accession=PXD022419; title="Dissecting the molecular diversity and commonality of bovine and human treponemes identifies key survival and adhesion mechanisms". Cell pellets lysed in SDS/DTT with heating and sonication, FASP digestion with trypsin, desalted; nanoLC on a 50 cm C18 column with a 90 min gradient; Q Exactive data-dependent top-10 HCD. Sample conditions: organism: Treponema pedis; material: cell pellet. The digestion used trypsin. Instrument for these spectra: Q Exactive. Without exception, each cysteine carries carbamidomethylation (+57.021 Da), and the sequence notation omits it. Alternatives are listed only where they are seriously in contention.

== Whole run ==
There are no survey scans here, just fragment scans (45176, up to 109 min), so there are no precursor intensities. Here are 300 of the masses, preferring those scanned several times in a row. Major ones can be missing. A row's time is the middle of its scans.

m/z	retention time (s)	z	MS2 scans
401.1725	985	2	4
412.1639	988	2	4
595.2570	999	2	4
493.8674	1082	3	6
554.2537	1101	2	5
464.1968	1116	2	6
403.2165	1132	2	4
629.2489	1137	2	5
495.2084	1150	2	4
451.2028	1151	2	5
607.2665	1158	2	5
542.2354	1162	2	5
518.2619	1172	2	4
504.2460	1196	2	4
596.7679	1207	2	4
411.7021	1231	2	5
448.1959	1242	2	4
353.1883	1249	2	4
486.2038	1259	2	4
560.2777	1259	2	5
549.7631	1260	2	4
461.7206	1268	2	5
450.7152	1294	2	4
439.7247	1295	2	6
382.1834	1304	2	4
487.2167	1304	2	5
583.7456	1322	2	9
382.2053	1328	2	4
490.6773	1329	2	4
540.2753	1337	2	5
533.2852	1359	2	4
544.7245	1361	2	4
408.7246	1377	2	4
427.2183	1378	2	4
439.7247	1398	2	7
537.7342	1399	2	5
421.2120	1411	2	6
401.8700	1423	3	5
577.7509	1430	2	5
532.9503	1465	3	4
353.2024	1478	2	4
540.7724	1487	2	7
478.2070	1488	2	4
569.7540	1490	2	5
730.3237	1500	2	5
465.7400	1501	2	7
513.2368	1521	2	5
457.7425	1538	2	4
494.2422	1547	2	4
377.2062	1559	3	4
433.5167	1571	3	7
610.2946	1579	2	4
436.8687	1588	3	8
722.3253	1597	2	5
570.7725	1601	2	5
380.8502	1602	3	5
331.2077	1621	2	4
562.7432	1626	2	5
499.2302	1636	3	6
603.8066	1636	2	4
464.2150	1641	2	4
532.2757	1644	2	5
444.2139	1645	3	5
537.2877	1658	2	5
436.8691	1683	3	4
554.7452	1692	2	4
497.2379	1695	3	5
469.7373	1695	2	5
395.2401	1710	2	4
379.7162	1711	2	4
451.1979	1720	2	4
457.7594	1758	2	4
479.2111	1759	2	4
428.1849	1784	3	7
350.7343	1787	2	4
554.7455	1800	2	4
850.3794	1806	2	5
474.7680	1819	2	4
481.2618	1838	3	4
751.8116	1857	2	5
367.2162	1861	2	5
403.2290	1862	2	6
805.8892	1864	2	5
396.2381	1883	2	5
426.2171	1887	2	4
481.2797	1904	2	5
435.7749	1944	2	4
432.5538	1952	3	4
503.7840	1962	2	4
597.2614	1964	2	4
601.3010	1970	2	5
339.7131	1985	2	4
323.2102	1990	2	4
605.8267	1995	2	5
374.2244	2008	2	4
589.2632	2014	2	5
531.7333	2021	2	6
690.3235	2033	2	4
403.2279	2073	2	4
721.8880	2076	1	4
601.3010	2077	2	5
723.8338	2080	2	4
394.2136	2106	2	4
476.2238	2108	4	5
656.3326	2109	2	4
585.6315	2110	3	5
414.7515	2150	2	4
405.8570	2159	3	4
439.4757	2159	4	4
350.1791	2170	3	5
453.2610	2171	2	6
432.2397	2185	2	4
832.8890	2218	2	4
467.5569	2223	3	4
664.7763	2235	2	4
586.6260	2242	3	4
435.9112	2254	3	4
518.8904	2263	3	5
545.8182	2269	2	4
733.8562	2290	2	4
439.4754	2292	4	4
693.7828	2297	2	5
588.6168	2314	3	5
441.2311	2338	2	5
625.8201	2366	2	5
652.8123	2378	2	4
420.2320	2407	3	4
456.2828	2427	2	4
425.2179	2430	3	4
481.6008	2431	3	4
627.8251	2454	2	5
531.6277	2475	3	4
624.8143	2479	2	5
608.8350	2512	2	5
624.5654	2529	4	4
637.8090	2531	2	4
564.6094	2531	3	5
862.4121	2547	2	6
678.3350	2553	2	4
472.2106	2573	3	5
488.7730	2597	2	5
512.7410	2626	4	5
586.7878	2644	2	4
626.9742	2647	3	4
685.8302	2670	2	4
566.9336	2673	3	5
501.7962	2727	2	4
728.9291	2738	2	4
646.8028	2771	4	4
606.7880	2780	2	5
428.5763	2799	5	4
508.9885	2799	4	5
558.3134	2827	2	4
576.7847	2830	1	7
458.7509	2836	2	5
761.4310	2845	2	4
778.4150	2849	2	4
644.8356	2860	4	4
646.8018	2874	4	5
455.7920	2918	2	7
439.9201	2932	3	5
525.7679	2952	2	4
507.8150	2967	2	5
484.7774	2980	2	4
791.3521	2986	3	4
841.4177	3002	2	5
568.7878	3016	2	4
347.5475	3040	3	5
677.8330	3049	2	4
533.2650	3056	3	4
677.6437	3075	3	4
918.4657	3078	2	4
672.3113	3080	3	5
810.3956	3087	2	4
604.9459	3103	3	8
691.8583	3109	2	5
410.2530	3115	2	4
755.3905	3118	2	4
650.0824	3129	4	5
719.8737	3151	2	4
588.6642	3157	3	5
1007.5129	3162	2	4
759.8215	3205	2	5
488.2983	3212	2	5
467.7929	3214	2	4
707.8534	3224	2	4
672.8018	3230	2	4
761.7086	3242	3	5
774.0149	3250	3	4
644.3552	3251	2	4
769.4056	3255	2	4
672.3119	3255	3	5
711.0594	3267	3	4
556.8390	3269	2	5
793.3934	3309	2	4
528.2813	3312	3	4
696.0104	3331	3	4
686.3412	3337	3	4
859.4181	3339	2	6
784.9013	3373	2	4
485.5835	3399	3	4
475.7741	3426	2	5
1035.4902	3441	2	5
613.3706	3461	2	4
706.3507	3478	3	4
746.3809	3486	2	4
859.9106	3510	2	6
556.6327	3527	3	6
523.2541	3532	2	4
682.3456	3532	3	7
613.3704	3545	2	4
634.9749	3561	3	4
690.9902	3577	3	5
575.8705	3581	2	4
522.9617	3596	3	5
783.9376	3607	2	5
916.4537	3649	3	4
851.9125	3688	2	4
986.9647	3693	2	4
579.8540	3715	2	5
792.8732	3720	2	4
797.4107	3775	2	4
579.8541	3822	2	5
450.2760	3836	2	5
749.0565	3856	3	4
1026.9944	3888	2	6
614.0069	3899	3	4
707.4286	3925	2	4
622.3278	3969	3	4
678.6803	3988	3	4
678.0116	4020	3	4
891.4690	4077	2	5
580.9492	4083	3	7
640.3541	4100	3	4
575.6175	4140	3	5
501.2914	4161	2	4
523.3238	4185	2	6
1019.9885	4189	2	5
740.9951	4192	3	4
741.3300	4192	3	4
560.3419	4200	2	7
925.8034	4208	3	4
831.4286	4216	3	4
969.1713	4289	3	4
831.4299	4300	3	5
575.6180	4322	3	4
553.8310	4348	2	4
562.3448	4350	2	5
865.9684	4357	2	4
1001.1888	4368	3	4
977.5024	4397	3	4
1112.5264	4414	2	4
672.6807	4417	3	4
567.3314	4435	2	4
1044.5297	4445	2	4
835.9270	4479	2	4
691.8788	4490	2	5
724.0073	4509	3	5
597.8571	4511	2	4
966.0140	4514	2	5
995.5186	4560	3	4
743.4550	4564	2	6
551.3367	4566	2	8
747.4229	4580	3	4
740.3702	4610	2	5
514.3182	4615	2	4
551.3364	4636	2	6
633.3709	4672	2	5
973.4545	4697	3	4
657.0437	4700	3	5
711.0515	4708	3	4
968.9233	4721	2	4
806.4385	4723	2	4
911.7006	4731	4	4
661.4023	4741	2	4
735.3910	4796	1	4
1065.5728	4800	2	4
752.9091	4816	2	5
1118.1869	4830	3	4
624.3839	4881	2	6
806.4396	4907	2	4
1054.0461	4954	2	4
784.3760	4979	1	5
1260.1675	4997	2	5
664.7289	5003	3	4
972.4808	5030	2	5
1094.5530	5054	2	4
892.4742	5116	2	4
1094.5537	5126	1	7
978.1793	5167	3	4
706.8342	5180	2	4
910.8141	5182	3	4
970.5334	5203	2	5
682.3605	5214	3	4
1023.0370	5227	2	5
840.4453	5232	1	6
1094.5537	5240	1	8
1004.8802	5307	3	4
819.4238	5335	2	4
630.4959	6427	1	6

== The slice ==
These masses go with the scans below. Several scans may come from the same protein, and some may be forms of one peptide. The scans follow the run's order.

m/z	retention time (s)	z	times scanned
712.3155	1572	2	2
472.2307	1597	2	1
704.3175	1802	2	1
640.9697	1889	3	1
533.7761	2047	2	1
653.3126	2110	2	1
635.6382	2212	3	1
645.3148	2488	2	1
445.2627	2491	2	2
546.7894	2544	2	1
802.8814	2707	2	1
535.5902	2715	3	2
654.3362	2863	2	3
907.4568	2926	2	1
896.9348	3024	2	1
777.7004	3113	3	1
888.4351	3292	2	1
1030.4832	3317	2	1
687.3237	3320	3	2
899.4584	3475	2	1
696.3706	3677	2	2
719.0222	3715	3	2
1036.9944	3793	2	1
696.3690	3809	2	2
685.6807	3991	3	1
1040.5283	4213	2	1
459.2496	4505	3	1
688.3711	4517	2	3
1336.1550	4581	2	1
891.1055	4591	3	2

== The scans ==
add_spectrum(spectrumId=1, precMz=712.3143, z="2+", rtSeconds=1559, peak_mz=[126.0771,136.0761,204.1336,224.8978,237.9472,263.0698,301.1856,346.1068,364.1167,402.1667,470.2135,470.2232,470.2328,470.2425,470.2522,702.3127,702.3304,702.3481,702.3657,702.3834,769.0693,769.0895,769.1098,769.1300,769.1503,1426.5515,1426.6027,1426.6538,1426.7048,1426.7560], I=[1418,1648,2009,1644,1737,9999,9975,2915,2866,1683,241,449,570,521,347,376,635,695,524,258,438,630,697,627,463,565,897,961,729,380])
Marked peaks: 204.1336 -> y2 +GK, 301.1856 -> y3 +P, 702.3481 -> y7, 263.0698 -> b2 +M(+15.99)D, 364.1167 -> b3 +T, 346.1068 -> b3-H2O
Best candidate: M(+15.99)DTVCVANDTPGK
Estimated confidence: 0.90
Source protein: LOR/SDH bifunctional protein (TPE_0505, S6A2V6, Treponema pedis)

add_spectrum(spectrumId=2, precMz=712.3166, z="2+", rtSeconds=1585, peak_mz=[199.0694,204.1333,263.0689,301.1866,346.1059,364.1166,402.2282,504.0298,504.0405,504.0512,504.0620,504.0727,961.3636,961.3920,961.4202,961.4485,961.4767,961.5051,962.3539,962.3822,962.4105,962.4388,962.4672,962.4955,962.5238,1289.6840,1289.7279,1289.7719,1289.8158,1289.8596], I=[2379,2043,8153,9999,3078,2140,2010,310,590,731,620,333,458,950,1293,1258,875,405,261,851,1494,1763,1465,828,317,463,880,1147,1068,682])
The same precursor as scan 1 and at about the same time. The peaks in common include that scan's b2, b3, y2 and y3.
Marked peaks: 204.1333 -> y2 +GK, 301.1866 -> y3 +P, 961.4485 -> y9, 263.0689 -> b2 +M(+15.99)D, 364.1166 -> b3 +T, 199.0694 -> b2-CH4SO, 346.1059 -> b3-H2O
Best candidate: M(+15.99)DTVCVANDTPGK
Estimated confidence: 0.99
Source protein: LOR/SDH bifunctional protein (TPE_0505, S6A2V6, Treponema pedis)

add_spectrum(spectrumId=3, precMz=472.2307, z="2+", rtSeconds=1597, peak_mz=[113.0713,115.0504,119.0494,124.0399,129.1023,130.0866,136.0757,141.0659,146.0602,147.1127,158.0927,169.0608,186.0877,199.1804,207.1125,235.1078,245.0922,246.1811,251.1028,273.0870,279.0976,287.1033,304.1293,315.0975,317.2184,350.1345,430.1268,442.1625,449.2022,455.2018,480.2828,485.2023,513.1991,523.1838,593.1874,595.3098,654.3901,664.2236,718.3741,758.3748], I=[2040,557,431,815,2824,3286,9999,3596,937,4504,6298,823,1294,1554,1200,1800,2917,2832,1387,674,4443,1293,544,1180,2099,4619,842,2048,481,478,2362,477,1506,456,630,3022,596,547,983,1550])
Marked peaks: 147.1127 -> y1 +K, 246.1811 -> y2 +V, 317.2184 -> y3 +A, 480.2828 -> y4 +Y, 595.3098 -> y5 +D, 758.3748 -> y6 +Y, 186.0877 -> b2 +NA, 129.1023 -> y1-H2O, 130.0866 -> y1-NH3, 169.0608 -> b2-NH3, 158.0927 -> a2, 207.1125 -> internal AY-CO, 235.1078 -> internal AY, 251.1028 -> internal YD-CO, 279.0976 -> internal YD, 350.1345 -> internal AYD, 442.1625 -> internal YDY, 449.2022 -> internal DYAV, 513.1991 -> internal AYDY, 136.0757 -> immonium Y
Best candidate: NAYDYAVK
Estimated confidence: 0.99
Source protein: Uridine phosphorylase (deoD, S6A9A9, Treponema pedis)

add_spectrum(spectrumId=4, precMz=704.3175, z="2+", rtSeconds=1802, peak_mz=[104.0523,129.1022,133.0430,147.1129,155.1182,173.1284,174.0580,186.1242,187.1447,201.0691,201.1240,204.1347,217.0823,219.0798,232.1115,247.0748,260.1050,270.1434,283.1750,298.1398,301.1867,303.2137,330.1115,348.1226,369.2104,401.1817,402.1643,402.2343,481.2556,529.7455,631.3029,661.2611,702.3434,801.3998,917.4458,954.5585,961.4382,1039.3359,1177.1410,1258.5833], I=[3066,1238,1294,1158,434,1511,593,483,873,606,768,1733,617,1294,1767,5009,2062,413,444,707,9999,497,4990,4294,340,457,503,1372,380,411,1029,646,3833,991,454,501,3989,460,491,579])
Relative to scan 1, this peptide measures about 15.99 Da lighter. Shared peaks include scan 1's y2, y3 and y7. Shifted by that mass: scan 1's b2 to 247.0748, b3 to 348.1226.
Marked peaks: 147.1129 -> y1 +K, 204.1347 -> y2 +G, 301.1867 -> y3 +P, 402.2343 -> y4 +T, 631.3029 -> y6 +ND, 702.3434 -> y7 +A, 801.3998 -> y8 +V, 961.4382 -> y9 +C, 247.0748 -> b2 +MD, 348.1226 -> b3 +T, 129.1022 -> y1-H2O, 186.1242 -> y2-H2O, 283.1750 -> y3-H2O, 1258.5833 -> y12-H2O, 330.1115 -> b3-H2O, 219.0798 -> a2, 173.1284 -> internal TV-CO, 201.1240 -> internal TV, 217.0823 -> internal DT, 232.1115 -> internal VC-CO, 260.1050 -> internal VC, 402.1643 -> internal ANDT, 104.0523 -> immonium M, 133.0430 -> immonium C(cam)
Best candidate: MDTVCVANDTPGK
Estimated confidence: 0.99
Source protein: LOR/SDH bifunctional protein (TPE_0505, S6A2V6, Treponema pedis)

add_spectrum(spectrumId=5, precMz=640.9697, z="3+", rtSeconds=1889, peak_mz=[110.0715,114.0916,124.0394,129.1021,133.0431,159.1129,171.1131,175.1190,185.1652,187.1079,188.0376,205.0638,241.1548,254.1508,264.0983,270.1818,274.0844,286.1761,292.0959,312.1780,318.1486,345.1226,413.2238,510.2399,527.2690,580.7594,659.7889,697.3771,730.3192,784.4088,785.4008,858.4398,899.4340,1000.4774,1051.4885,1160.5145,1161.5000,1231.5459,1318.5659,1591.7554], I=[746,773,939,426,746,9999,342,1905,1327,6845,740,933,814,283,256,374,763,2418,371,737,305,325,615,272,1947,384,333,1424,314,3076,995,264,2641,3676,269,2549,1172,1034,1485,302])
Marked peaks: 175.1190 -> y1 +R, 312.1780 -> y2 +H, 413.2238 -> y3 +T, 527.2690 -> y4 +N, 697.3771 -> y6 +GI, 784.4088 -> y7 +S, 899.4340 -> y8 +D, 1000.4774 -> y9 +T, 1160.5145 -> y10 +C, 580.7594 -> y10^2, 1231.5459 -> y11 +A, 1318.5659 -> y12 +S, 659.7889 -> y12^2, 187.1079 -> b2 +SV, 286.1761 -> b3 +V, 510.2399 -> y4-NH3, 159.1129 -> a2, 171.1131 -> internal LG, 205.0638 -> internal GM(+15.99), 270.1818 -> internal VLG, 274.0844 -> internal GM(+15.99)S-H2O, 292.0959 -> internal GM(+15.99)S, 318.1486 -> internal LGM(+15.99), 110.0715 -> immonium H, 133.0431 -> immonium C(cam)
Best candidate: SVVLGM(+15.99)SACTDSGINTHR
Estimated confidence: 0.99
Source protein: Uridine phosphorylase (deoD, S6A9A9, Treponema pedis)

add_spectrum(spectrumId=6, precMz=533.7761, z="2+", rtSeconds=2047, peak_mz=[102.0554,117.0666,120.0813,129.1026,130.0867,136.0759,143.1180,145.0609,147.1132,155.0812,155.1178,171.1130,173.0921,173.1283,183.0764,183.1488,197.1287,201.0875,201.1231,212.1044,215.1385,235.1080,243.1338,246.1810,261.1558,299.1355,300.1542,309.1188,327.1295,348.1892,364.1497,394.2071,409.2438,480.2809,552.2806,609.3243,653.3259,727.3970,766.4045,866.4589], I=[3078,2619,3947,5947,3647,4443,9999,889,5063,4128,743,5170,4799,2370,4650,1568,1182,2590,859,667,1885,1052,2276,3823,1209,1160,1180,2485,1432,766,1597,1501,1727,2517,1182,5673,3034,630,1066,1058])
Marked peaks: 147.1132 -> y1 +K, 246.1810 -> y2 +V, 409.2438 -> y3 +Y, 480.2809 -> y4 +A, 609.3243 -> y5 +E, 866.4589 -> y8 +GSI, 201.0875 -> b2 +EA, 129.1026 -> y1-H2O, 130.0867 -> y1-NH3, 183.0764 -> b2-H2O, 327.1295 -> b4-H2O, 102.0554 -> a1, 173.0921 -> a2, 117.0666 -> internal GS-CO, 145.0609 -> internal GS, 173.1283 -> internal SI-CO, 201.1231 -> internal SI, 215.1385 -> internal IE-CO, 235.1080 -> internal AY, 243.1338 -> internal IE, 364.1497 -> internal EAY, 136.0759 -> immonium Y
Best candidate: EAGSIEAYVK
Estimated confidence: 0.99
Source protein: LOR/SDH bifunctional protein (TPE_0505, S6A2V6, Treponema pedis)

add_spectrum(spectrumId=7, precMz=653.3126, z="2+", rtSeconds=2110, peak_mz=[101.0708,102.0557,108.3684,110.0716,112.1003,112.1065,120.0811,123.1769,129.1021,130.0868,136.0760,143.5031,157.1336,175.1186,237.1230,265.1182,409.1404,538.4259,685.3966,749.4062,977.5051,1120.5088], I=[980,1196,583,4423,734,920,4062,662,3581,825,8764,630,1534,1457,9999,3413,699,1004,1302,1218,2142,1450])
Marked peaks: 175.1186 -> y1 +R, 749.4062 -> y6, 265.1182 -> b2 +TY, 685.3966 -> y6-CH4SO, 977.5051 -> y8-CH4SO, 237.1230 -> a2, 102.0557 -> immonium E, 136.0760 -> immonium Y
Best candidate: TYYETINM(+15.99)VR
Estimated confidence: 0.90
Source protein: LOR/SDH bifunctional protein (TPE_0505, S6A2V6, Treponema pedis)

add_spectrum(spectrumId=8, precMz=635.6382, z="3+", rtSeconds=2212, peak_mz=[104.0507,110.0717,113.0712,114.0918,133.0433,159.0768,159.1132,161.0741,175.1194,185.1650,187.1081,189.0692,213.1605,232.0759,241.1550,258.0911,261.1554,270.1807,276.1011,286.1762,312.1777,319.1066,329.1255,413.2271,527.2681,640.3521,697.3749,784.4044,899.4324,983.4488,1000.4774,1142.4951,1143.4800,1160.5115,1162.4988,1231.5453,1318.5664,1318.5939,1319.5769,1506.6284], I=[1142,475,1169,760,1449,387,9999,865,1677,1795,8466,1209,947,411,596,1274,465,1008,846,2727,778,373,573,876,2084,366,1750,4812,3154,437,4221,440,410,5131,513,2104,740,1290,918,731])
Against scan 5, the neutral mass is about 15.99 Da lighter. Recurring here: scan 5's y4, y6, y7, y8, y9, y10, y11 and y12.
Marked peaks: 175.1194 -> y1 +R, 312.1777 -> y2 +H, 413.2271 -> y3 +T, 527.2681 -> y4 +N, 640.3521 -> y5 +I, 697.3749 -> y6 +G, 784.4044 -> y7 +S, 899.4324 -> y8 +D, 1000.4774 -> y9 +T, 1160.5115 -> y10 +C, 1231.5453 -> y11 +A, 1318.5939 -> y12 +S, 1506.6284 -> y14 +GM, 187.1081 -> b2 +SV, 286.1762 -> b3 +V, 983.4488 -> y9-NH3, 1142.4951 -> y10-H2O, 1143.4800 -> y10-NH3, 159.1132 -> a2, 159.0768 -> internal SA, 161.0741 -> internal GM-CO, 185.1650 -> internal VL-CO, 189.0692 -> internal GM, 213.1605 -> internal VL, 232.0759 -> internal AC, 258.0911 -> internal GMS-H2O, 270.1807 -> internal VLG, 276.1011 -> internal GMS, 319.1066 -> internal SAC, 104.0507 -> immonium M, 110.0717 -> immonium H, 133.0433 -> immonium C(cam)
Best candidate: SVVLGMSACTDSGINTHR
Estimated confidence: 0.99
Source protein: Uridine phosphorylase (deoD, S6A9A9, Treponema pedis)

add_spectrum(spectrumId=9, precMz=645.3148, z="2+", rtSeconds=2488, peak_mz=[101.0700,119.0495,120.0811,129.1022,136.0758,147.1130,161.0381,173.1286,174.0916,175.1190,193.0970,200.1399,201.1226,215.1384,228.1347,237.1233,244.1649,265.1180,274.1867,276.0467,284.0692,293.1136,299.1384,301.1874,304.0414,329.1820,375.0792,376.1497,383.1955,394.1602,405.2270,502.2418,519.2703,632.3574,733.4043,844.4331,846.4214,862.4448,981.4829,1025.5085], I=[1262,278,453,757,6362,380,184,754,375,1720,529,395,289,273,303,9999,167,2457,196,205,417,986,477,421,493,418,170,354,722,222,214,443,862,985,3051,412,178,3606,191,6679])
Compared with scan 7, this peptide measures about 16.00 Da lighter. The peaks in common include that scan's b2 and y1. Shifted by that mass: that scan's y6 to 733.4043.
Marked peaks: 175.1190 -> y1 +R, 274.1867 -> y2 +V, 405.2270 -> y3 +M, 519.2703 -> y4 +N, 632.3574 -> y5 +I, 733.4043 -> y6 +T, 862.4448 -> y7 +E, 1025.5085 -> y8 +Y, 265.1180 -> b2 +TY, 502.2418 -> y4-NH3, 844.4331 -> y7-H2O, 237.1233 -> a2, 200.1399 -> internal IN-CO, 215.1384 -> internal TI, 228.1347 -> internal IN, 293.1136 -> internal YE, 329.1820 -> internal TIN, 376.1497 -> internal YET-H2O, 394.1602 -> internal YET, 136.0758 -> immonium Y
Best candidate: TYYETINMVR
Estimated confidence: 0.99
Source protein: LOR/SDH bifunctional protein (TPE_0505, S6A2V6, Treponema pedis)

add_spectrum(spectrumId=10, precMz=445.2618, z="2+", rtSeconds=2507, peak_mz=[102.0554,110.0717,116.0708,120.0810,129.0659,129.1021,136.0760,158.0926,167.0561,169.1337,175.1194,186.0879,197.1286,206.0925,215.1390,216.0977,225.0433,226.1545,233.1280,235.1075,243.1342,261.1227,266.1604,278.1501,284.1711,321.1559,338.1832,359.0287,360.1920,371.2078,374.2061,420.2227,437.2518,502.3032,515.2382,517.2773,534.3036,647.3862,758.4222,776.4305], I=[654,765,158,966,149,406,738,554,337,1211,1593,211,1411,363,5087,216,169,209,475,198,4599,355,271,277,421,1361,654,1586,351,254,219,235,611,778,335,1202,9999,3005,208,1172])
Marked peaks: 175.1194 -> y1 +R, 338.1832 -> y2 +Y, 437.2518 -> y3 +V, 534.3036 -> y4 +P, 647.3862 -> y5 +I, 776.4305 -> y6 +E, 243.1342 -> b2 +LE, 158.0926 -> y1-NH3, 321.1559 -> y2-NH3, 420.2227 -> y3-NH3, 517.2773 -> y4-NH3, 758.4222 -> y6-H2O, 215.1390 -> a2, 169.1337 -> internal PV-CO, 197.1286 -> internal PV, 360.1920 -> internal PVY, 102.0554 -> immonium E, 136.0760 -> immonium Y
Best candidate: LEIPVYR
Estimated confidence: 0.99
Source protein: LOR/SDH bifunctional protein (TPE_0505, S6A2V6, Treponema pedis)

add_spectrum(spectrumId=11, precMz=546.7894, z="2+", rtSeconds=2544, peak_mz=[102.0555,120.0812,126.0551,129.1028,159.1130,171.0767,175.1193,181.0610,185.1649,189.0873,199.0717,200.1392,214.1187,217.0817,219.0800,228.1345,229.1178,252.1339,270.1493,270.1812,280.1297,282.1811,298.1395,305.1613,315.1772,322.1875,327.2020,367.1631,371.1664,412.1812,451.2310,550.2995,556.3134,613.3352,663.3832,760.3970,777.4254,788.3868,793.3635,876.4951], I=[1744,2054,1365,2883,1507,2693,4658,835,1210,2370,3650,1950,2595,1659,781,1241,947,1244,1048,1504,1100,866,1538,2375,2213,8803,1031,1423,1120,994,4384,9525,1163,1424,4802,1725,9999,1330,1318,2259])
Marked peaks: 175.1193 -> y1 +R, 322.1875 -> y2 +F, 451.2310 -> y3 +E, 550.2995 -> y4 +V, 663.3832 -> y5 +I, 777.4254 -> y6 +N, 876.4951 -> y7 +V, 217.0817 -> b2 +ES, 305.1613 -> y2-NH3, 760.3970 -> y6-NH3, 199.0717 -> b2-H2O, 298.1395 -> b3-H2O, 412.1812 -> b4-H2O, 102.0555 -> a1, 189.0873 -> a2, 200.1392 -> internal NI-CO, 214.1187 -> internal VN, 228.1345 -> internal NI, 229.1178 -> internal VE, 327.2020 -> internal VNI, 120.0812 -> immonium F
Best candidate: ESVNIVEFR
Estimated confidence: 0.99
Source protein: LOR/SDH bifunctional protein (TPE_0505, S6A2V6, Treponema pedis)

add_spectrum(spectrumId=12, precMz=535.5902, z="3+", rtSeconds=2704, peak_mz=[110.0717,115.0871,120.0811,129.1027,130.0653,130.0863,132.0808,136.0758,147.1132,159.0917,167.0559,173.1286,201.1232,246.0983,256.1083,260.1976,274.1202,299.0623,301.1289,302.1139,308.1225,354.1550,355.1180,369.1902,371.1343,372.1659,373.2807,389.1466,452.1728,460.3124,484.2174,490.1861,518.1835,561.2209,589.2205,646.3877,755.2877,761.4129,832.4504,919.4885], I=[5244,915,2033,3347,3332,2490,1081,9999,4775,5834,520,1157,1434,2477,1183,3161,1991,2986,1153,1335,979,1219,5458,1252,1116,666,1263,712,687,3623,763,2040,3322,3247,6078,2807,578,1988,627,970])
Marked peaks: 147.1132 -> y1 +K, 260.1976 -> y2 +L, 373.2807 -> y3 +L, 460.3124 -> y4 +S, 646.3877 -> y5 +W, 761.4129 -> y6 +D, 832.4504 -> y7 +A, 919.4885 -> y8 +S, 355.1180 -> b3 +GCH, 518.1835 -> b4 +Y, 589.2205 -> b5 +A, 129.1027 -> y1-H2O, 130.0863 -> y1-NH3, 755.2877 -> b7-H2O, 490.1861 -> a4, 561.2209 -> a5, 173.1286 -> internal SL-CO, 201.1232 -> internal SL, 256.1083 -> internal WS-H2O, 274.1202 -> internal WS, 301.1289 -> internal HY, 302.1139 -> internal DW, 371.1343 -> internal DWS-H2O, 372.1659 -> internal HYA, 389.1466 -> internal DWS, 110.0717 -> immonium H, 136.0758 -> immonium Y, 159.0917 -> immonium W
Best candidate: GCHYAPSADWSLLK
Estimated confidence: 0.99
Source protein: Uridine phosphorylase (deoD, S6A9A9, Treponema pedis)

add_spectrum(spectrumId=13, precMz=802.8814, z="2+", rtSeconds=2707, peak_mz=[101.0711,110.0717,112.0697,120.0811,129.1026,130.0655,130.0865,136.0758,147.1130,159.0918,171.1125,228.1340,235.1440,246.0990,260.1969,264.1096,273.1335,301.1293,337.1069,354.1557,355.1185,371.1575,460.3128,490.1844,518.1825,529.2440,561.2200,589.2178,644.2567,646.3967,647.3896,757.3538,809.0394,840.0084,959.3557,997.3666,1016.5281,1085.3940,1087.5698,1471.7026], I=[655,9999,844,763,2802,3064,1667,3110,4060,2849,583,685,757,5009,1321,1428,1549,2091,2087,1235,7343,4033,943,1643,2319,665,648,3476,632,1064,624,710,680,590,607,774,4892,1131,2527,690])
The same neutral mass as scan 12, at another charge and at about the same time. Recurring here: that scan's b3, b4, b5, y1, y2, y4 and y5.
Marked peaks: 147.1130 -> y1 +K, 260.1969 -> y2 +L, 460.3128 -> y4 +SL, 646.3967 -> y5 +W, 1087.5698 -> y10, 355.1185 -> b3 +GCH, 518.1825 -> b4 +Y, 589.2178 -> b5 +A, 129.1026 -> y1-H2O, 130.0865 -> y1-NH3, 337.1069 -> b3-H2O, 490.1844 -> a4, 561.2200 -> a5, 273.1335 -> internal HY-CO, 301.1293 -> internal HY, 371.1575 -> internal PSAD, 110.0717 -> immonium H, 136.0758 -> immonium Y, 159.0918 -> immonium W
Best candidate: GCHYAPSADWSLLK
Estimated confidence: 0.99
Source protein: Uridine phosphorylase (deoD, S6A9A9, Treponema pedis)

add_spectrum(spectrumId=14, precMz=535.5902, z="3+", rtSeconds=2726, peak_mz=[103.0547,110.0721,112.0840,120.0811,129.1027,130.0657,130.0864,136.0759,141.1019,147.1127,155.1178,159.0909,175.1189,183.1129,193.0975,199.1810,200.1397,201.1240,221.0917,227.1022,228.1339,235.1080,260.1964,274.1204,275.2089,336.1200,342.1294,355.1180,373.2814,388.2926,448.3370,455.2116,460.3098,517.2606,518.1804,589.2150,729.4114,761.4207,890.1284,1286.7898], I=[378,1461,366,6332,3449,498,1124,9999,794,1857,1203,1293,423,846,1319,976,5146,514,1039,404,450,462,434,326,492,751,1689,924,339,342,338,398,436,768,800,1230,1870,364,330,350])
The same precursor as scan 12 and at about the same time. Shared peaks include scan 12's b3, b4, b5, y1, y2, y3, y4 and y6.
Marked peaks: 147.1127 -> y1 +K, 260.1964 -> y2 +L, 373.2814 -> y3 +L, 460.3098 -> y4 +S, 761.4207 -> y6 +DW, 355.1180 -> b3 +GCH, 518.1804 -> b4 +Y, 589.2150 -> b5 +A, 129.1027 -> y1-H2O, 130.0864 -> y1-NH3, 110.0721 -> immonium H, 136.0759 -> immonium Y, 159.0909 -> immonium W
Best candidate: GCHYAPSADWSLLK
Estimated confidence: 0.99
Source protein: Uridine phosphorylase (deoD, S6A9A9, Treponema pedis)

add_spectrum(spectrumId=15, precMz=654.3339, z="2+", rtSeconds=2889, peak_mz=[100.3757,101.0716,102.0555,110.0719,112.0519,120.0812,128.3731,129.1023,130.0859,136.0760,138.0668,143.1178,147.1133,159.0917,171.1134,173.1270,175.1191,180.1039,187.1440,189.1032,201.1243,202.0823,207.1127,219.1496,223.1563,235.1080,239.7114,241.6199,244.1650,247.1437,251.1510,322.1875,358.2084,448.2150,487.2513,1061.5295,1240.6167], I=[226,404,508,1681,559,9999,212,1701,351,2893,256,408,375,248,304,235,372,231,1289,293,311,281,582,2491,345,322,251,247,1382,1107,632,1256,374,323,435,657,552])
Marked peaks: 147.1133 -> y1 +K, 244.1650 -> y2 +P, 358.2084 -> y3 +N, 487.2513 -> y4 +E, 1061.5295 -> y9, 247.1437 -> b2 +FV, 129.1023 -> y1-H2O, 130.0859 -> y1-NH3, 219.1496 -> a2, 143.1178 -> internal VA-CO, 171.1134 -> internal VA, 102.0555 -> immonium E, 120.0812 -> immonium F
Best candidate: FVAENFLENPK
Estimated confidence: 0.98
Source protein: Uridine phosphorylase (deoD, S6A9A9, Treponema pedis)

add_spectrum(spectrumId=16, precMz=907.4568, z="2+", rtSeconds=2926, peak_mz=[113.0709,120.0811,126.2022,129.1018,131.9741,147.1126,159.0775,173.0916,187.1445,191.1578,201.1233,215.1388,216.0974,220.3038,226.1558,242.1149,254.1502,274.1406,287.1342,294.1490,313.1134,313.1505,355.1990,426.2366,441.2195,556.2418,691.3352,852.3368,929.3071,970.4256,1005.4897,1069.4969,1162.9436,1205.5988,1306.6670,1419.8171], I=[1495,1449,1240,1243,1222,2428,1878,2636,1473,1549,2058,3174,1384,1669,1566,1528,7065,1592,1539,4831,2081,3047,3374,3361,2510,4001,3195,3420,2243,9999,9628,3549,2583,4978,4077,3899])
Marked peaks: 147.1126 -> y1 +K, 294.1490 -> y2 +M(+15.99), 441.2195 -> y3 +F, 556.2418 -> y4 +D, 970.4256 -> y8, 1069.4969 -> y9 +V, 159.0775 -> b2 +GT, 129.1018 -> y1-H2O, 691.3352 -> y6-CH4SO, 1306.6670 -> y12-CH4SO, 254.1502 -> b3-H2O, 355.1990 -> b4-H2O, 426.2366 -> b5-H2O, 173.0916 -> internal TA, 187.1445 -> internal TL-CO, 201.1233 -> internal SI, 215.1388 -> internal TL, 216.0974 -> internal TN, 274.1406 -> internal TAT, 287.1342 -> internal TNA, 120.0811 -> immonium F
Best candidate: GTLTATSIVTNAQDFM(+15.99)K
Estimated confidence: 0.90
Source protein: LOR/SDH bifunctional protein (TPE_0505, S6A2V6, Treponema pedis)

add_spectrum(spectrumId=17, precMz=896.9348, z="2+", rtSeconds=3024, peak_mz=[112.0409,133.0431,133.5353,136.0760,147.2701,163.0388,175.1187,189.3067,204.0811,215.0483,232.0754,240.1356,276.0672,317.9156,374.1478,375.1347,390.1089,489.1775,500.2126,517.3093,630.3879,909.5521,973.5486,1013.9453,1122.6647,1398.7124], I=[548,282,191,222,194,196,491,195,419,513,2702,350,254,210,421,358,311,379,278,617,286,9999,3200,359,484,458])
Marked peaks: 175.1187 -> y1 +R, 517.3093 -> y5, 630.3879 -> y6 +L, 973.5486 -> y9 +PM(+15.99)V, 232.0754 -> b2 +AC, 909.5521 -> y9-CH4SO, 1122.6647 -> y11-CH4SO, 204.0811 -> a2, 374.1478 -> internal CNV, 375.1347 -> internal CVD, 390.1089 -> internal DCN, 489.1775 -> internal VDCN, 133.0431 -> immonium C(cam)
Best candidate: ACVDCNVPM(+15.99)VLAGTIR at M+1
Estimated confidence: 0.90
Source protein: LOR/SDH bifunctional protein (TPE_0505, S6A2V6, Treponema pedis)

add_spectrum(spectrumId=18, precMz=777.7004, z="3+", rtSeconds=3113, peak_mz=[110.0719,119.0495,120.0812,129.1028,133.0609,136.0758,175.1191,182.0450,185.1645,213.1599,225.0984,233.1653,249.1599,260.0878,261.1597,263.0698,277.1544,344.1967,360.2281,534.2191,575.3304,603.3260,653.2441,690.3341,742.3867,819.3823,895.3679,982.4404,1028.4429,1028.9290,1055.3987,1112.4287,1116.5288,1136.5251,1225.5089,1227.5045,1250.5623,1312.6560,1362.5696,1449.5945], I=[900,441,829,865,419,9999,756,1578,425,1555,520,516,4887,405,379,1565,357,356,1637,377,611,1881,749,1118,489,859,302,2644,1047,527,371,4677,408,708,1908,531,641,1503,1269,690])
Marked peaks: 175.1191 -> y1 +R, 690.3341 -> y6, 819.3823 -> y7 +E, 982.4404 -> y8 +Y, 603.3260 -> b5, 1136.5251 -> b10, 1250.5623 -> b11 +N, 575.3304 -> a5, 534.2191 -> internal PGTYD, 120.0812 -> immonium F, 136.0758 -> immonium Y
Best candidate: DRFALPGTYDNVYEAQNAMR
Estimated confidence: 0.90
Source protein: LOR/SDH bifunctional protein (TPE_0505, S6A2V6, Treponema pedis)

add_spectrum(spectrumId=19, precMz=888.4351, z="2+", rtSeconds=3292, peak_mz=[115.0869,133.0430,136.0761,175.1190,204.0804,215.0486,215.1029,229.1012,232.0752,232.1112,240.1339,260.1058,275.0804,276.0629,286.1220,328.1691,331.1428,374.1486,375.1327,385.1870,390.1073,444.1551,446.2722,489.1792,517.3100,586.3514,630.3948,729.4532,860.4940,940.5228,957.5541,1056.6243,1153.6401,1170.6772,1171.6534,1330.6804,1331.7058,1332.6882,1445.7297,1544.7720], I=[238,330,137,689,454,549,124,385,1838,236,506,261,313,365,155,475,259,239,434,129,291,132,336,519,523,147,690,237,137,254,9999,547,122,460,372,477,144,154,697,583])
Marked peaks: 175.1190 -> y1 +R, 446.2722 -> y4 +GTI, 517.3100 -> y5 +A, 630.3948 -> y6 +L, 729.4532 -> y7 +V, 860.4940 -> y8 +M, 957.5541 -> y9 +P, 1056.6243 -> y10 +V, 1170.6772 -> y11 +N, 1330.6804 -> y12 +C, 1445.7297 -> y13 +D, 1544.7720 -> y14 +V, 232.0752 -> b2 +AC, 331.1428 -> b3 +V, 940.5228 -> y9-NH3, 1153.6401 -> y11-NH3, 204.0804 -> a2, 215.1029 -> internal VD, 229.1012 -> internal PM, 232.1112 -> internal CV-CO, 260.1058 -> internal CV, 275.0804 -> internal CN, 276.0629 -> internal DC, 328.1691 -> internal VPM, 374.1486 -> internal CNV, 375.1327 -> internal CVD, 390.1073 -> internal DCN, 489.1792 -> internal VDCN, 133.0430 -> immonium C(cam)
Best candidate: ACVDCNVPMVLAGTIR
Estimated confidence: 0.99
Source protein: LOR/SDH bifunctional protein (TPE_0505, S6A2V6, Treponema pedis)

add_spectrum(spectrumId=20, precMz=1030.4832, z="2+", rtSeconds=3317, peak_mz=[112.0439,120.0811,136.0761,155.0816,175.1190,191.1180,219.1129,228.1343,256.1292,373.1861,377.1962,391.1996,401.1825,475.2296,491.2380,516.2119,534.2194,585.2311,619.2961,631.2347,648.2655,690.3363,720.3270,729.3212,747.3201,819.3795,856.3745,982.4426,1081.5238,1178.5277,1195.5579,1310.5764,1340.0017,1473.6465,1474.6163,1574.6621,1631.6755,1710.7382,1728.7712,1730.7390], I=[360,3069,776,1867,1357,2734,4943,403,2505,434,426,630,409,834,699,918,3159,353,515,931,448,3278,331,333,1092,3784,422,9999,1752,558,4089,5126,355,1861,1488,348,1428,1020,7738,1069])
Against scan 18, this peptide measures about 271.13 Da lighter. Shared peaks include scan 18's y1, y6, y7 and y8.
Marked peaks: 175.1190 -> y1 +R, 377.1962 -> y3 +AM, 491.2380 -> y4 +N, 619.2961 -> y5 +Q, 690.3363 -> y6 +A, 819.3795 -> y7 +E, 982.4426 -> y8 +Y, 1081.5238 -> y9 +V, 1195.5579 -> y10 +N, 1310.5764 -> y11 +D, 1473.6465 -> y12 +Y, 1728.7712 -> y15 +PGT, 219.1129 -> b2 +FA, 1178.5277 -> y10-NH3, 1710.7382 -> y15-H2O, 856.3745 -> y15-NH3^2, 191.1180 -> a2, 155.0816 -> internal PG, 256.1292 -> internal PGT, 534.2194 -> internal PGTYD, 648.2655 -> internal PGTYDN, 120.0811 -> immonium F, 136.0761 -> immonium Y
Best candidate: FALPGTYDNVYEAQNAMR
Estimated confidence: 0.99
Source protein: LOR/SDH bifunctional protein (TPE_0505, S6A2V6, Treponema pedis)

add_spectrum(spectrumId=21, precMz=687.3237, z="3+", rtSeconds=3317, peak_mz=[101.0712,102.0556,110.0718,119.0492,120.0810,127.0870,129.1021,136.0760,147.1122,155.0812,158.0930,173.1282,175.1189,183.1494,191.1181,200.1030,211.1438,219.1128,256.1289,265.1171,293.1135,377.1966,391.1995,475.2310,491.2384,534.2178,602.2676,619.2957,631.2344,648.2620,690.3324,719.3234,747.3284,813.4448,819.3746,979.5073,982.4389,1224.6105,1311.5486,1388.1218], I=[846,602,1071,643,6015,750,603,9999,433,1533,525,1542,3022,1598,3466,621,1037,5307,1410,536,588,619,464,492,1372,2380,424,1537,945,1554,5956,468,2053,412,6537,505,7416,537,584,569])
The same neutral mass as scan 20, in a different charge state and at about the same time. The peaks in common include that scan's b2, y1, y3, y4, y5, y6, y7 and y8.
Marked peaks: 175.1189 -> y1 +R, 377.1966 -> y3 +AM, 491.2384 -> y4 +N, 619.2957 -> y5 +Q, 690.3324 -> y6 +A, 819.3746 -> y7 +E, 982.4389 -> y8 +Y, 219.1128 -> b2 +FA, 158.0930 -> y1-NH3, 602.2676 -> y5-NH3, 191.1181 -> a2, 127.0870 -> internal PG-CO, 155.0812 -> internal PG, 183.1494 -> internal LP-CO, 200.1030 -> internal AQ, 211.1438 -> internal LP, 256.1289 -> internal PGT, 265.1171 -> internal TY, 293.1135 -> internal YE, 534.2178 -> internal PGTYD, 648.2620 -> internal PGTYDN, 101.0712 -> immonium Q, 102.0556 -> immonium E, 120.0810 -> immonium F, 136.0760 -> immonium Y
Best candidate: FALPGTYDNVYEAQNAMR
Estimated confidence: 0.90
Source protein: LOR/SDH bifunctional protein (TPE_0505, S6A2V6, Treponema pedis)

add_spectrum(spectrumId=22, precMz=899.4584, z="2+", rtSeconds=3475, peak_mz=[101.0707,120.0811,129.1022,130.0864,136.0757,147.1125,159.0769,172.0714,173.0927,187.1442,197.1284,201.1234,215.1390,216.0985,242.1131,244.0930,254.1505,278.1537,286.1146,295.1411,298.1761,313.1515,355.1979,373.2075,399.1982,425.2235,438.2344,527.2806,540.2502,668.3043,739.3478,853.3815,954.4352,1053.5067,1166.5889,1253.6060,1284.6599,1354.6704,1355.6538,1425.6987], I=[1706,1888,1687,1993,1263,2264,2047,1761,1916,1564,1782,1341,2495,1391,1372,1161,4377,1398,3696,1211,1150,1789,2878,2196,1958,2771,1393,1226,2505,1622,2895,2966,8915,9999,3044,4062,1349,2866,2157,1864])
Against scan 16, the neutral mass is about 16.00 Da lighter. Recurring here: that scan's b2 and y1. Shifted by that mass: that scan's y2 to 278.1537, y3 to 425.2235, y4 to 540.2502, y8 to 954.4352, y9 to 1053.5067.
Marked peaks: 147.1125 -> y1 +K, 278.1537 -> y2 +M, 425.2235 -> y3 +F, 540.2502 -> y4 +D, 668.3043 -> y5 +Q, 739.3478 -> y6 +A, 853.3815 -> y7 +N, 954.4352 -> y8 +T, 1053.5067 -> y9 +V, 1166.5889 -> y10 +I, 1253.6060 -> y11 +S, 1354.6704 -> y12 +T, 1425.6987 -> y13 +A, 159.0769 -> b2 +GT, 373.2075 -> b4 +LT, 129.1022 -> y1-H2O, 130.0864 -> y1-NH3, 254.1505 -> b3-H2O, 355.1979 -> b4-H2O, 527.2806 -> b6-H2O, 173.0927 -> internal TA, 187.1442 -> internal TL-CO, 197.1284 -> internal TL-H2O, 201.1234 -> internal SI, 215.1390 -> internal TL, 216.0985 -> internal TN, 244.0930 -> internal QD, 101.0707 -> immonium Q, 120.0811 -> immonium F
Best candidate: GTLTATSIVTNAQDFMK
Estimated confidence: 0.99
Source protein: LOR/SDH bifunctional protein (TPE_0505, S6A2V6, Treponema pedis)

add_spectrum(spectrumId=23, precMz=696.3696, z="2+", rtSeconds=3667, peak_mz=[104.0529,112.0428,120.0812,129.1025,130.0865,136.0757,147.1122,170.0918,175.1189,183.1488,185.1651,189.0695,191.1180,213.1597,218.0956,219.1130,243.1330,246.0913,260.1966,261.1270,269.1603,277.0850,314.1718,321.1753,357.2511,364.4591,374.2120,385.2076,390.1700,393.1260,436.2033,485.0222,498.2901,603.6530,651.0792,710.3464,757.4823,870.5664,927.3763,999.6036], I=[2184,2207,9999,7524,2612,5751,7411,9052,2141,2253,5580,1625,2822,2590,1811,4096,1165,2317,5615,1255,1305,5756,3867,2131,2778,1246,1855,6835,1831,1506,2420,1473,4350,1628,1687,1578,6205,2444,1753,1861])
Marked peaks: 147.1122 -> y1 +K, 260.1966 -> y2 +I, 757.4823 -> y7, 870.5664 -> y8 +I, 999.6036 -> y9 +E, 246.0913 -> b2 +NM, 393.1260 -> b3 +M(+15.99), 129.1025 -> y1-H2O, 130.0865 -> y1-NH3, 218.0956 -> a2, 314.1718 -> internal EIA, 385.2076 -> internal ALEA, 390.1700 -> internal M(+15.99)EI, 104.0529 -> immonium M
Best candidate: NMM(+15.99)EIALEAIIK
Estimated confidence: 0.99
Source protein: Uridine phosphorylase (deoD, S6A9A9, Treponema pedis)

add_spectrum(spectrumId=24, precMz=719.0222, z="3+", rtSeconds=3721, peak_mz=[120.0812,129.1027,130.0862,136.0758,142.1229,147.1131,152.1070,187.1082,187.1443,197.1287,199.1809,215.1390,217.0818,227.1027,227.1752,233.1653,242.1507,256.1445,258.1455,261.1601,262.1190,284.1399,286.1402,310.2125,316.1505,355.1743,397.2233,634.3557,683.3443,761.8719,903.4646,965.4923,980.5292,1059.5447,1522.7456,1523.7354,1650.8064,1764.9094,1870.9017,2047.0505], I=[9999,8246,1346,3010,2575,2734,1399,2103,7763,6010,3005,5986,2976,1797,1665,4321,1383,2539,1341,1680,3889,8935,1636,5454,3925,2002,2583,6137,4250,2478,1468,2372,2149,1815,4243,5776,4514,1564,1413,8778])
Marked peaks: 147.1131 -> y1 +K, 683.3443 -> y5, 286.1402 -> b3 +DGI, 129.1027 -> y1-H2O, 130.0862 -> y1-NH3, 1764.9094 -> y15-H2O, 258.1455 -> a3, 120.0812 -> immonium F, 136.0758 -> immonium Y
Best candidate: DGISPANYHALSVFPEYFK
Estimated confidence: 0.60
Source protein: LOR/SDH bifunctional protein (TPE_0505, S6A2V6, Treponema pedis), if the peptide is right
Likely also present: LTLLTDVAPWIKPENMASMKPVQYK (4+, m/z 719.14): 215.1390 -> b2, 634.3557 -> y5, 980.5292 -> y8, 1522.7456 -> y13, 2047.0505 -> y17

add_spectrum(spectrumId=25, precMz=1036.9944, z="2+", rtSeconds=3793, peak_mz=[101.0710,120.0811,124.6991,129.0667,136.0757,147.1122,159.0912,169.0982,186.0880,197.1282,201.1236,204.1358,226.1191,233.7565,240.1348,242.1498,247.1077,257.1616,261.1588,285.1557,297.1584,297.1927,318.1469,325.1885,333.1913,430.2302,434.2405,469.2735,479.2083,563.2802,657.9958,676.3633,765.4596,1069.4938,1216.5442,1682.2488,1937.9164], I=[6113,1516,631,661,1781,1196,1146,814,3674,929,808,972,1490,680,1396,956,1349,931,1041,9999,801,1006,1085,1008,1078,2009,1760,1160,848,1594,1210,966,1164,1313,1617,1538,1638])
Marked peaks: 147.1122 -> y1 +K, 333.1913 -> y2 +W, 434.2405 -> y3 +T, 563.2802 -> y4 +E, 676.3633 -> y5 +L, 1069.4938 -> y8 +YDD, 1216.5442 -> y9 +F, 285.1557 -> b3 +VGQ, 469.2735 -> b5 +IA, 257.1616 -> a3, 186.0880 -> internal GQ, 242.1498 -> internal QI, 101.0710 -> immonium Q, 120.0811 -> immonium F, 136.0757 -> immonium Y, 159.0912 -> immonium W
Best candidate: VGQIASSDVFYDDLETWK
Estimated confidence: 0.99
Source protein: Uridine phosphorylase (deoD, S6A9A9, Treponema pedis)

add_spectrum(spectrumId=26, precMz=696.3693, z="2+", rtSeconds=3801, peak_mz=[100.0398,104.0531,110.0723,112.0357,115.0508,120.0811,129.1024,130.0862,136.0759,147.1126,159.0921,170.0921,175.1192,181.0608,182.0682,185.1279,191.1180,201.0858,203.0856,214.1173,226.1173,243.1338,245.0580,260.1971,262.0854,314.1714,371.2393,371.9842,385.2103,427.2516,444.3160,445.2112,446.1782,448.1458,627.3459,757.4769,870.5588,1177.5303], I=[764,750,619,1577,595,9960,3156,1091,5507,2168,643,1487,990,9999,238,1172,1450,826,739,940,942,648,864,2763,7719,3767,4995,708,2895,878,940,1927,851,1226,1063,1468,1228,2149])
Same precursor as scan 23, but 2 min later. A modification may sit on another residue here, which would move the fragments between the two sites. The peaks in common include that scan's y1, y2, y7 and y8.
Marked peaks: 147.1126 -> y1 +K, 260.1971 -> y2 +I, 444.3160 -> y4 +AI, 757.4769 -> y7 +ALE, 870.5588 -> y8 +I, 262.0854 -> b2 +NM(+15.99), 129.1024 -> y1-H2O, 130.0862 -> y1-NH3, 245.0580 -> b2-NH3, 314.1714 -> internal EIA, 427.2516 -> internal EIAL, 445.2112 -> internal MEIA, 104.0531 -> immonium M
Best candidate: NM(+15.99)MEIALEAIIK
Estimated confidence: 0.99
Source protein: Uridine phosphorylase (deoD, S6A9A9, Treponema pedis)

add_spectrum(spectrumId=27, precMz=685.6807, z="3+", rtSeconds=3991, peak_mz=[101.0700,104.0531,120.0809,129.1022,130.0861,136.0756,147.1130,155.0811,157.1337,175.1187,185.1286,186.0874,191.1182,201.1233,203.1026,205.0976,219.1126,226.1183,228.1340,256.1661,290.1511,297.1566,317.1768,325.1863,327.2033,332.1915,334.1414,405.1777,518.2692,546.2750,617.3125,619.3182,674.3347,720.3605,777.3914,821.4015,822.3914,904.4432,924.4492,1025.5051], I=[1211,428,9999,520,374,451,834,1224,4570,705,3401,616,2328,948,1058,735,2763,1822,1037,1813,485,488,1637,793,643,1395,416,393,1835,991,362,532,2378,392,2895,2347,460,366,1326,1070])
Marked peaks: 147.1130 -> y1 +K, 332.1915 -> y3 +GQ, 518.2692 -> y4 +W, 619.3182 -> y5 +T, 720.3605 -> y6 +T, 777.3914 -> y7 +G, 924.4492 -> y8 +F, 1025.5051 -> y9 +T, 185.1286 -> b2 +AL, 256.1661 -> b3 +A, 327.2033 -> b4 +A, 129.1022 -> y1-H2O, 130.0861 -> y1-NH3, 157.1337 -> a2, 186.0874 -> internal GQ, 191.1182 -> internal AF-CO, 203.1026 -> internal TT, 205.0976 -> internal FG, 219.1126 -> internal AF, 290.1511 -> internal AAF, 334.1414 -> internal AFD, 405.1777 -> internal AAFD, 101.0700 -> immonium Q, 120.0809 -> immonium F
Best candidate: ALAAFDLEQATFGTTWGQK
Estimated confidence: 0.99
Source protein: LOR/SDH bifunctional protein (TPE_0505, S6A2V6, Treponema pedis)

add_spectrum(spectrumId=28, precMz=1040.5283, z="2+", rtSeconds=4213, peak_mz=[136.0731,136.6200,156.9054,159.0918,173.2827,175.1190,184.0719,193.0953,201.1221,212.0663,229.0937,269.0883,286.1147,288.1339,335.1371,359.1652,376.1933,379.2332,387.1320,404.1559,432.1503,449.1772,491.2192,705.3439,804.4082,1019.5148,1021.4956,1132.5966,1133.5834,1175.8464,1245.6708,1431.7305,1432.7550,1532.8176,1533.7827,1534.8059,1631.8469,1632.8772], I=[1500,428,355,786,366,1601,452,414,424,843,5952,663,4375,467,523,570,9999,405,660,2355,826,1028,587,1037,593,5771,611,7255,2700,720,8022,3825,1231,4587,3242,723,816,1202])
Marked peaks: 175.1190 -> y1 +R, 376.1933 -> y4 +GGS, 491.2192 -> y5 +D, 705.3439 -> y7 +TL, 804.4082 -> y8 +V, 1019.5148 -> y11 +GSA, 1132.5966 -> y12 +L, 1245.6708 -> y13 +I, 1431.7305 -> y14 +W, 1532.8176 -> y15 +T, 1631.8469 -> y16 +V, 229.0937 -> b2 +NN, 286.1147 -> b3 +G, 449.1772 -> b4 +Y, 359.1652 -> y4-NH3, 212.0663 -> b2-NH3, 269.0883 -> b3-NH3, 432.1503 -> b4-NH3, 201.1221 -> internal VT, 288.1339 -> internal TW, 335.1371 -> internal NGY, 136.0731 -> immonium Y, 159.0918 -> immonium W
Best candidate: NNGYVTWILGSAVTLDGGSR
Estimated confidence: 0.99
Source protein: LOR/SDH bifunctional protein (TPE_0505, S6A2V6, Treponema pedis)

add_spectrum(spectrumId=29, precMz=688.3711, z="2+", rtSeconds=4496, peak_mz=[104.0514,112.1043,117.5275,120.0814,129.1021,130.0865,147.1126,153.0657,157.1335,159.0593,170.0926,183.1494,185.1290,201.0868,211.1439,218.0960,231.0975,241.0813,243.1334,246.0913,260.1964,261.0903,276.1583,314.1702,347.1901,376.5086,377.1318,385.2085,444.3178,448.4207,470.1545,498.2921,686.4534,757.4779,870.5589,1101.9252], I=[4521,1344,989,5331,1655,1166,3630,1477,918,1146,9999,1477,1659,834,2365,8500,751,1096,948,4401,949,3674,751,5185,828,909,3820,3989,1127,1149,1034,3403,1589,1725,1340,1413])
Relative to scan 26, this peptide measures about 16.00 Da lighter. Shared peaks include that scan's y1, y2, y4, y7 and y8. Moved by the same mass: scan 26's b2 to 246.0913.
Marked peaks: 147.1126 -> y1 +K, 260.1964 -> y2 +I, 444.3178 -> y4 +AI, 686.4534 -> y6 +LE, 757.4779 -> y7 +A, 870.5589 -> y8 +I, 246.0913 -> b2 +NM, 377.1318 -> b3 +M, 129.1021 -> y1-H2O, 130.0865 -> y1-NH3, 218.0960 -> a2, 314.1702 -> internal EIA, 385.2085 -> internal ALEA, 104.0514 -> immonium M
Best candidate: NMMEIALEAIIK
Estimated confidence: 0.99
Source protein: Uridine phosphorylase (deoD, S6A9A9, Treponema pedis)

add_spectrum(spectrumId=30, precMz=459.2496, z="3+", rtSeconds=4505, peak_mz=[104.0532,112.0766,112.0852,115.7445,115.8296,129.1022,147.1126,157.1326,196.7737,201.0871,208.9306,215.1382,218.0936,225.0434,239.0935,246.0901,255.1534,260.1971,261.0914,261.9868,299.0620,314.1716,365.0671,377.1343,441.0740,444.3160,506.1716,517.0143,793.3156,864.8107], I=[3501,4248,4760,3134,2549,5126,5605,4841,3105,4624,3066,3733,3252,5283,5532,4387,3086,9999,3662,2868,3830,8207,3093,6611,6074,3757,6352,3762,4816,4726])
The same neutral mass as scan 29, at another charge and at about the same time. Shared peaks include that scan's b2, b3, y1, y2 and y4.
Marked peaks: 147.1126 -> y1 +K, 260.1971 -> y2 +I, 444.3160 -> y4 +AI, 246.0901 -> b2 +NM, 377.1343 -> b3 +M, 506.1716 -> b4 +E, 129.1022 -> y1-H2O, 218.0936 -> a2, 314.1716 -> internal EIA, 104.0532 -> immonium M
Best candidate: NMMEIALEAIIK
Estimated confidence: 0.99
Source protein: Uridine phosphorylase (deoD, S6A9A9, Treponema pedis)

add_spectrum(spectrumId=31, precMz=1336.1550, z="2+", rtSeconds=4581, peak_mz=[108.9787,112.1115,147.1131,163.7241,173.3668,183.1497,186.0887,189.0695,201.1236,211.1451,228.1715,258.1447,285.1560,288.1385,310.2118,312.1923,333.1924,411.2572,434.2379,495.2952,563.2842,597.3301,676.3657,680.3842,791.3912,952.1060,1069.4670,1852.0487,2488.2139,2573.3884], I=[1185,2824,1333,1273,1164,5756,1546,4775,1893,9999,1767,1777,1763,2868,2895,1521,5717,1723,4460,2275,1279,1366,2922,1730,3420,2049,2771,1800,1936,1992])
Against scan 25, this peptide measures about 598.32 Da heavier. The peaks in common include that scan's y1, y2, y3, y4 and y5.
Marked peaks: 147.1131 -> y1 +K, 333.1924 -> y2 +W, 434.2379 -> y3 +T, 563.2842 -> y4 +E, 676.3657 -> y5 +L, 791.3912 -> y6 +D, 189.0695 -> b2 +MG, 288.1385 -> b3 +V, 680.3842 -> b7-H2O, 258.1447 -> internal GVT, 285.1560 -> internal VGQ, 310.2118 -> internal PLV, 312.1923 -> internal TPL, 411.2572 -> internal VTPL, 495.2952 -> internal PLVGQ
Best candidate: MGVTPLVGQIASSDVFYDDLETWK
Estimated confidence: 0.90
Source protein: Uridine phosphorylase (deoD, S6A9A9, Treponema pedis)

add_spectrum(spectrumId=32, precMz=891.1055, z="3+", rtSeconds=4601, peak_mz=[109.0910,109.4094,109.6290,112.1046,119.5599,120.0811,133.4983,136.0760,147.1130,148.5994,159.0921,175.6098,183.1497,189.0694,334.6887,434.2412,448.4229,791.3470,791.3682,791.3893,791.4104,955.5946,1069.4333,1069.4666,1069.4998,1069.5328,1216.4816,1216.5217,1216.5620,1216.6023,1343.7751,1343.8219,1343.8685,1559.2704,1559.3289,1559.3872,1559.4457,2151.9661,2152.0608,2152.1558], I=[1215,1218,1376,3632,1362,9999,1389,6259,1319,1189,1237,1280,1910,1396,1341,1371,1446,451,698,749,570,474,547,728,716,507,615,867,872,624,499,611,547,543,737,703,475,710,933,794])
The same neutral mass as scan 31, in a different charge state and at about the same time. Recurring here: scan 31's b2, y1, y3 and y6.
Marked peaks: 147.1130 -> y1 +K, 434.2412 -> y3 +TW, 791.3893 -> y6 +DLE, 1069.4998 -> y8 +YD, 1216.5620 -> y9 +F, 189.0694 -> b2 +MG, 120.0811 -> immonium F, 136.0760 -> immonium Y, 159.0921 -> immonium W
Best candidate: MGVTPLVGQIASSDVFYDDLETWK
Estimated confidence: 0.90
Source protein: Uridine phosphorylase (deoD, S6A9A9, Treponema pedis)

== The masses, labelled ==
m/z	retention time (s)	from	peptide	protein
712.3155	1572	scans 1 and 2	M(+15.99)DTVCVANDTPGK	LOR/SDH bifunctional protein (S6A2V6)
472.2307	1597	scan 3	NAYDYAVK	deoD
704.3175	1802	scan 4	MDTVCVANDTPGK	LOR/SDH bifunctional protein (S6A2V6)
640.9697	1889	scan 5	SVVLGM(+15.99)SACTDSGINTHR	deoD
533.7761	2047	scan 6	EAGSIEAYVK	LOR/SDH bifunctional protein (S6A2V6)
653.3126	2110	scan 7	TYYETINM(+15.99)VR	LOR/SDH bifunctional protein (S6A2V6)
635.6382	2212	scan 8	SVVLGMSACTDSGINTHR	deoD
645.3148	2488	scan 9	TYYETINMVR	LOR/SDH bifunctional protein (S6A2V6)
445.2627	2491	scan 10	LEIPVYR	LOR/SDH bifunctional protein (S6A2V6)
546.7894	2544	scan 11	ESVNIVEFR	LOR/SDH bifunctional protein (S6A2V6)
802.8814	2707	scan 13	GCHYAPSADWSLLK	deoD
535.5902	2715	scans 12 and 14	GCHYAPSADWSLLK	deoD
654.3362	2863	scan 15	FVAENFLENPK	deoD
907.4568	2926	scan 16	GTLTATSIVTNAQDFM(+15.99)K	LOR/SDH bifunctional protein (S6A2V6)
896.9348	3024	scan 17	ACVDCNVPM(+15.99)VLAGTIR at M+1	LOR/SDH bifunctional protein (S6A2V6)
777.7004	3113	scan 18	DRFALPGTYDNVYEAQNAMR	LOR/SDH bifunctional protein (S6A2V6)
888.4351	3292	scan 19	ACVDCNVPMVLAGTIR	LOR/SDH bifunctional protein (S6A2V6)
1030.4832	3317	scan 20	FALPGTYDNVYEAQNAMR	LOR/SDH bifunctional protein (S6A2V6)
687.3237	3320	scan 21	FALPGTYDNVYEAQNAMR	LOR/SDH bifunctional protein (S6A2V6)
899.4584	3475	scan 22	GTLTATSIVTNAQDFMK	LOR/SDH bifunctional protein (S6A2V6)
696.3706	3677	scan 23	NMM(+15.99)EIALEAIIK	deoD
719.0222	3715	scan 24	DGISPANYHALSVFPEYFK (uncertain)	LOR/SDH bifunctional protein (S6A2V6), if the peptide is right
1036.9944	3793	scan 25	VGQIASSDVFYDDLETWK	deoD
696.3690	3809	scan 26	NM(+15.99)MEIALEAIIK	deoD
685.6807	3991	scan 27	ALAAFDLEQATFGTTWGQK	LOR/SDH bifunctional protein (S6A2V6)
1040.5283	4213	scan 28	NNGYVTWILGSAVTLDGGSR	LOR/SDH bifunctional protein (S6A2V6)
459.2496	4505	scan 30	NMMEIALEAIIK	deoD
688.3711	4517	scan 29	NMMEIALEAIIK	deoD
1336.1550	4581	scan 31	MGVTPLVGQIASSDVFYDDLETWK	deoD
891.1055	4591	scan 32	MGVTPLVGQIASSDVFYDDLETWK	deoD

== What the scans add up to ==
- Scans 1, 2, 4, 6, 7, 9, 10, 11, 16, 17, 18, 19, 20, 21, 22, 27 and 28: 11 peptides of LOR/SDH bifunctional protein (TPE_0505, S6A2V6, Treponema pedis). These scans cover residues 4-10, 64-85, 151-170, 190-208, 219-238, 249-284 and 341-357 of its 365 residues. Scan 24 may belong here too.
- Scans 3, 5, 8, 12, 13, 14, 15, 23, 25, 26, 29, 30, 31 and 32: 7 peptides of Uridine phosphorylase (deoD, S6A9A9, Treponema pedis). These scans cover residues 27-37, 102-119, 122-167 and 222-233 of its 233 residues.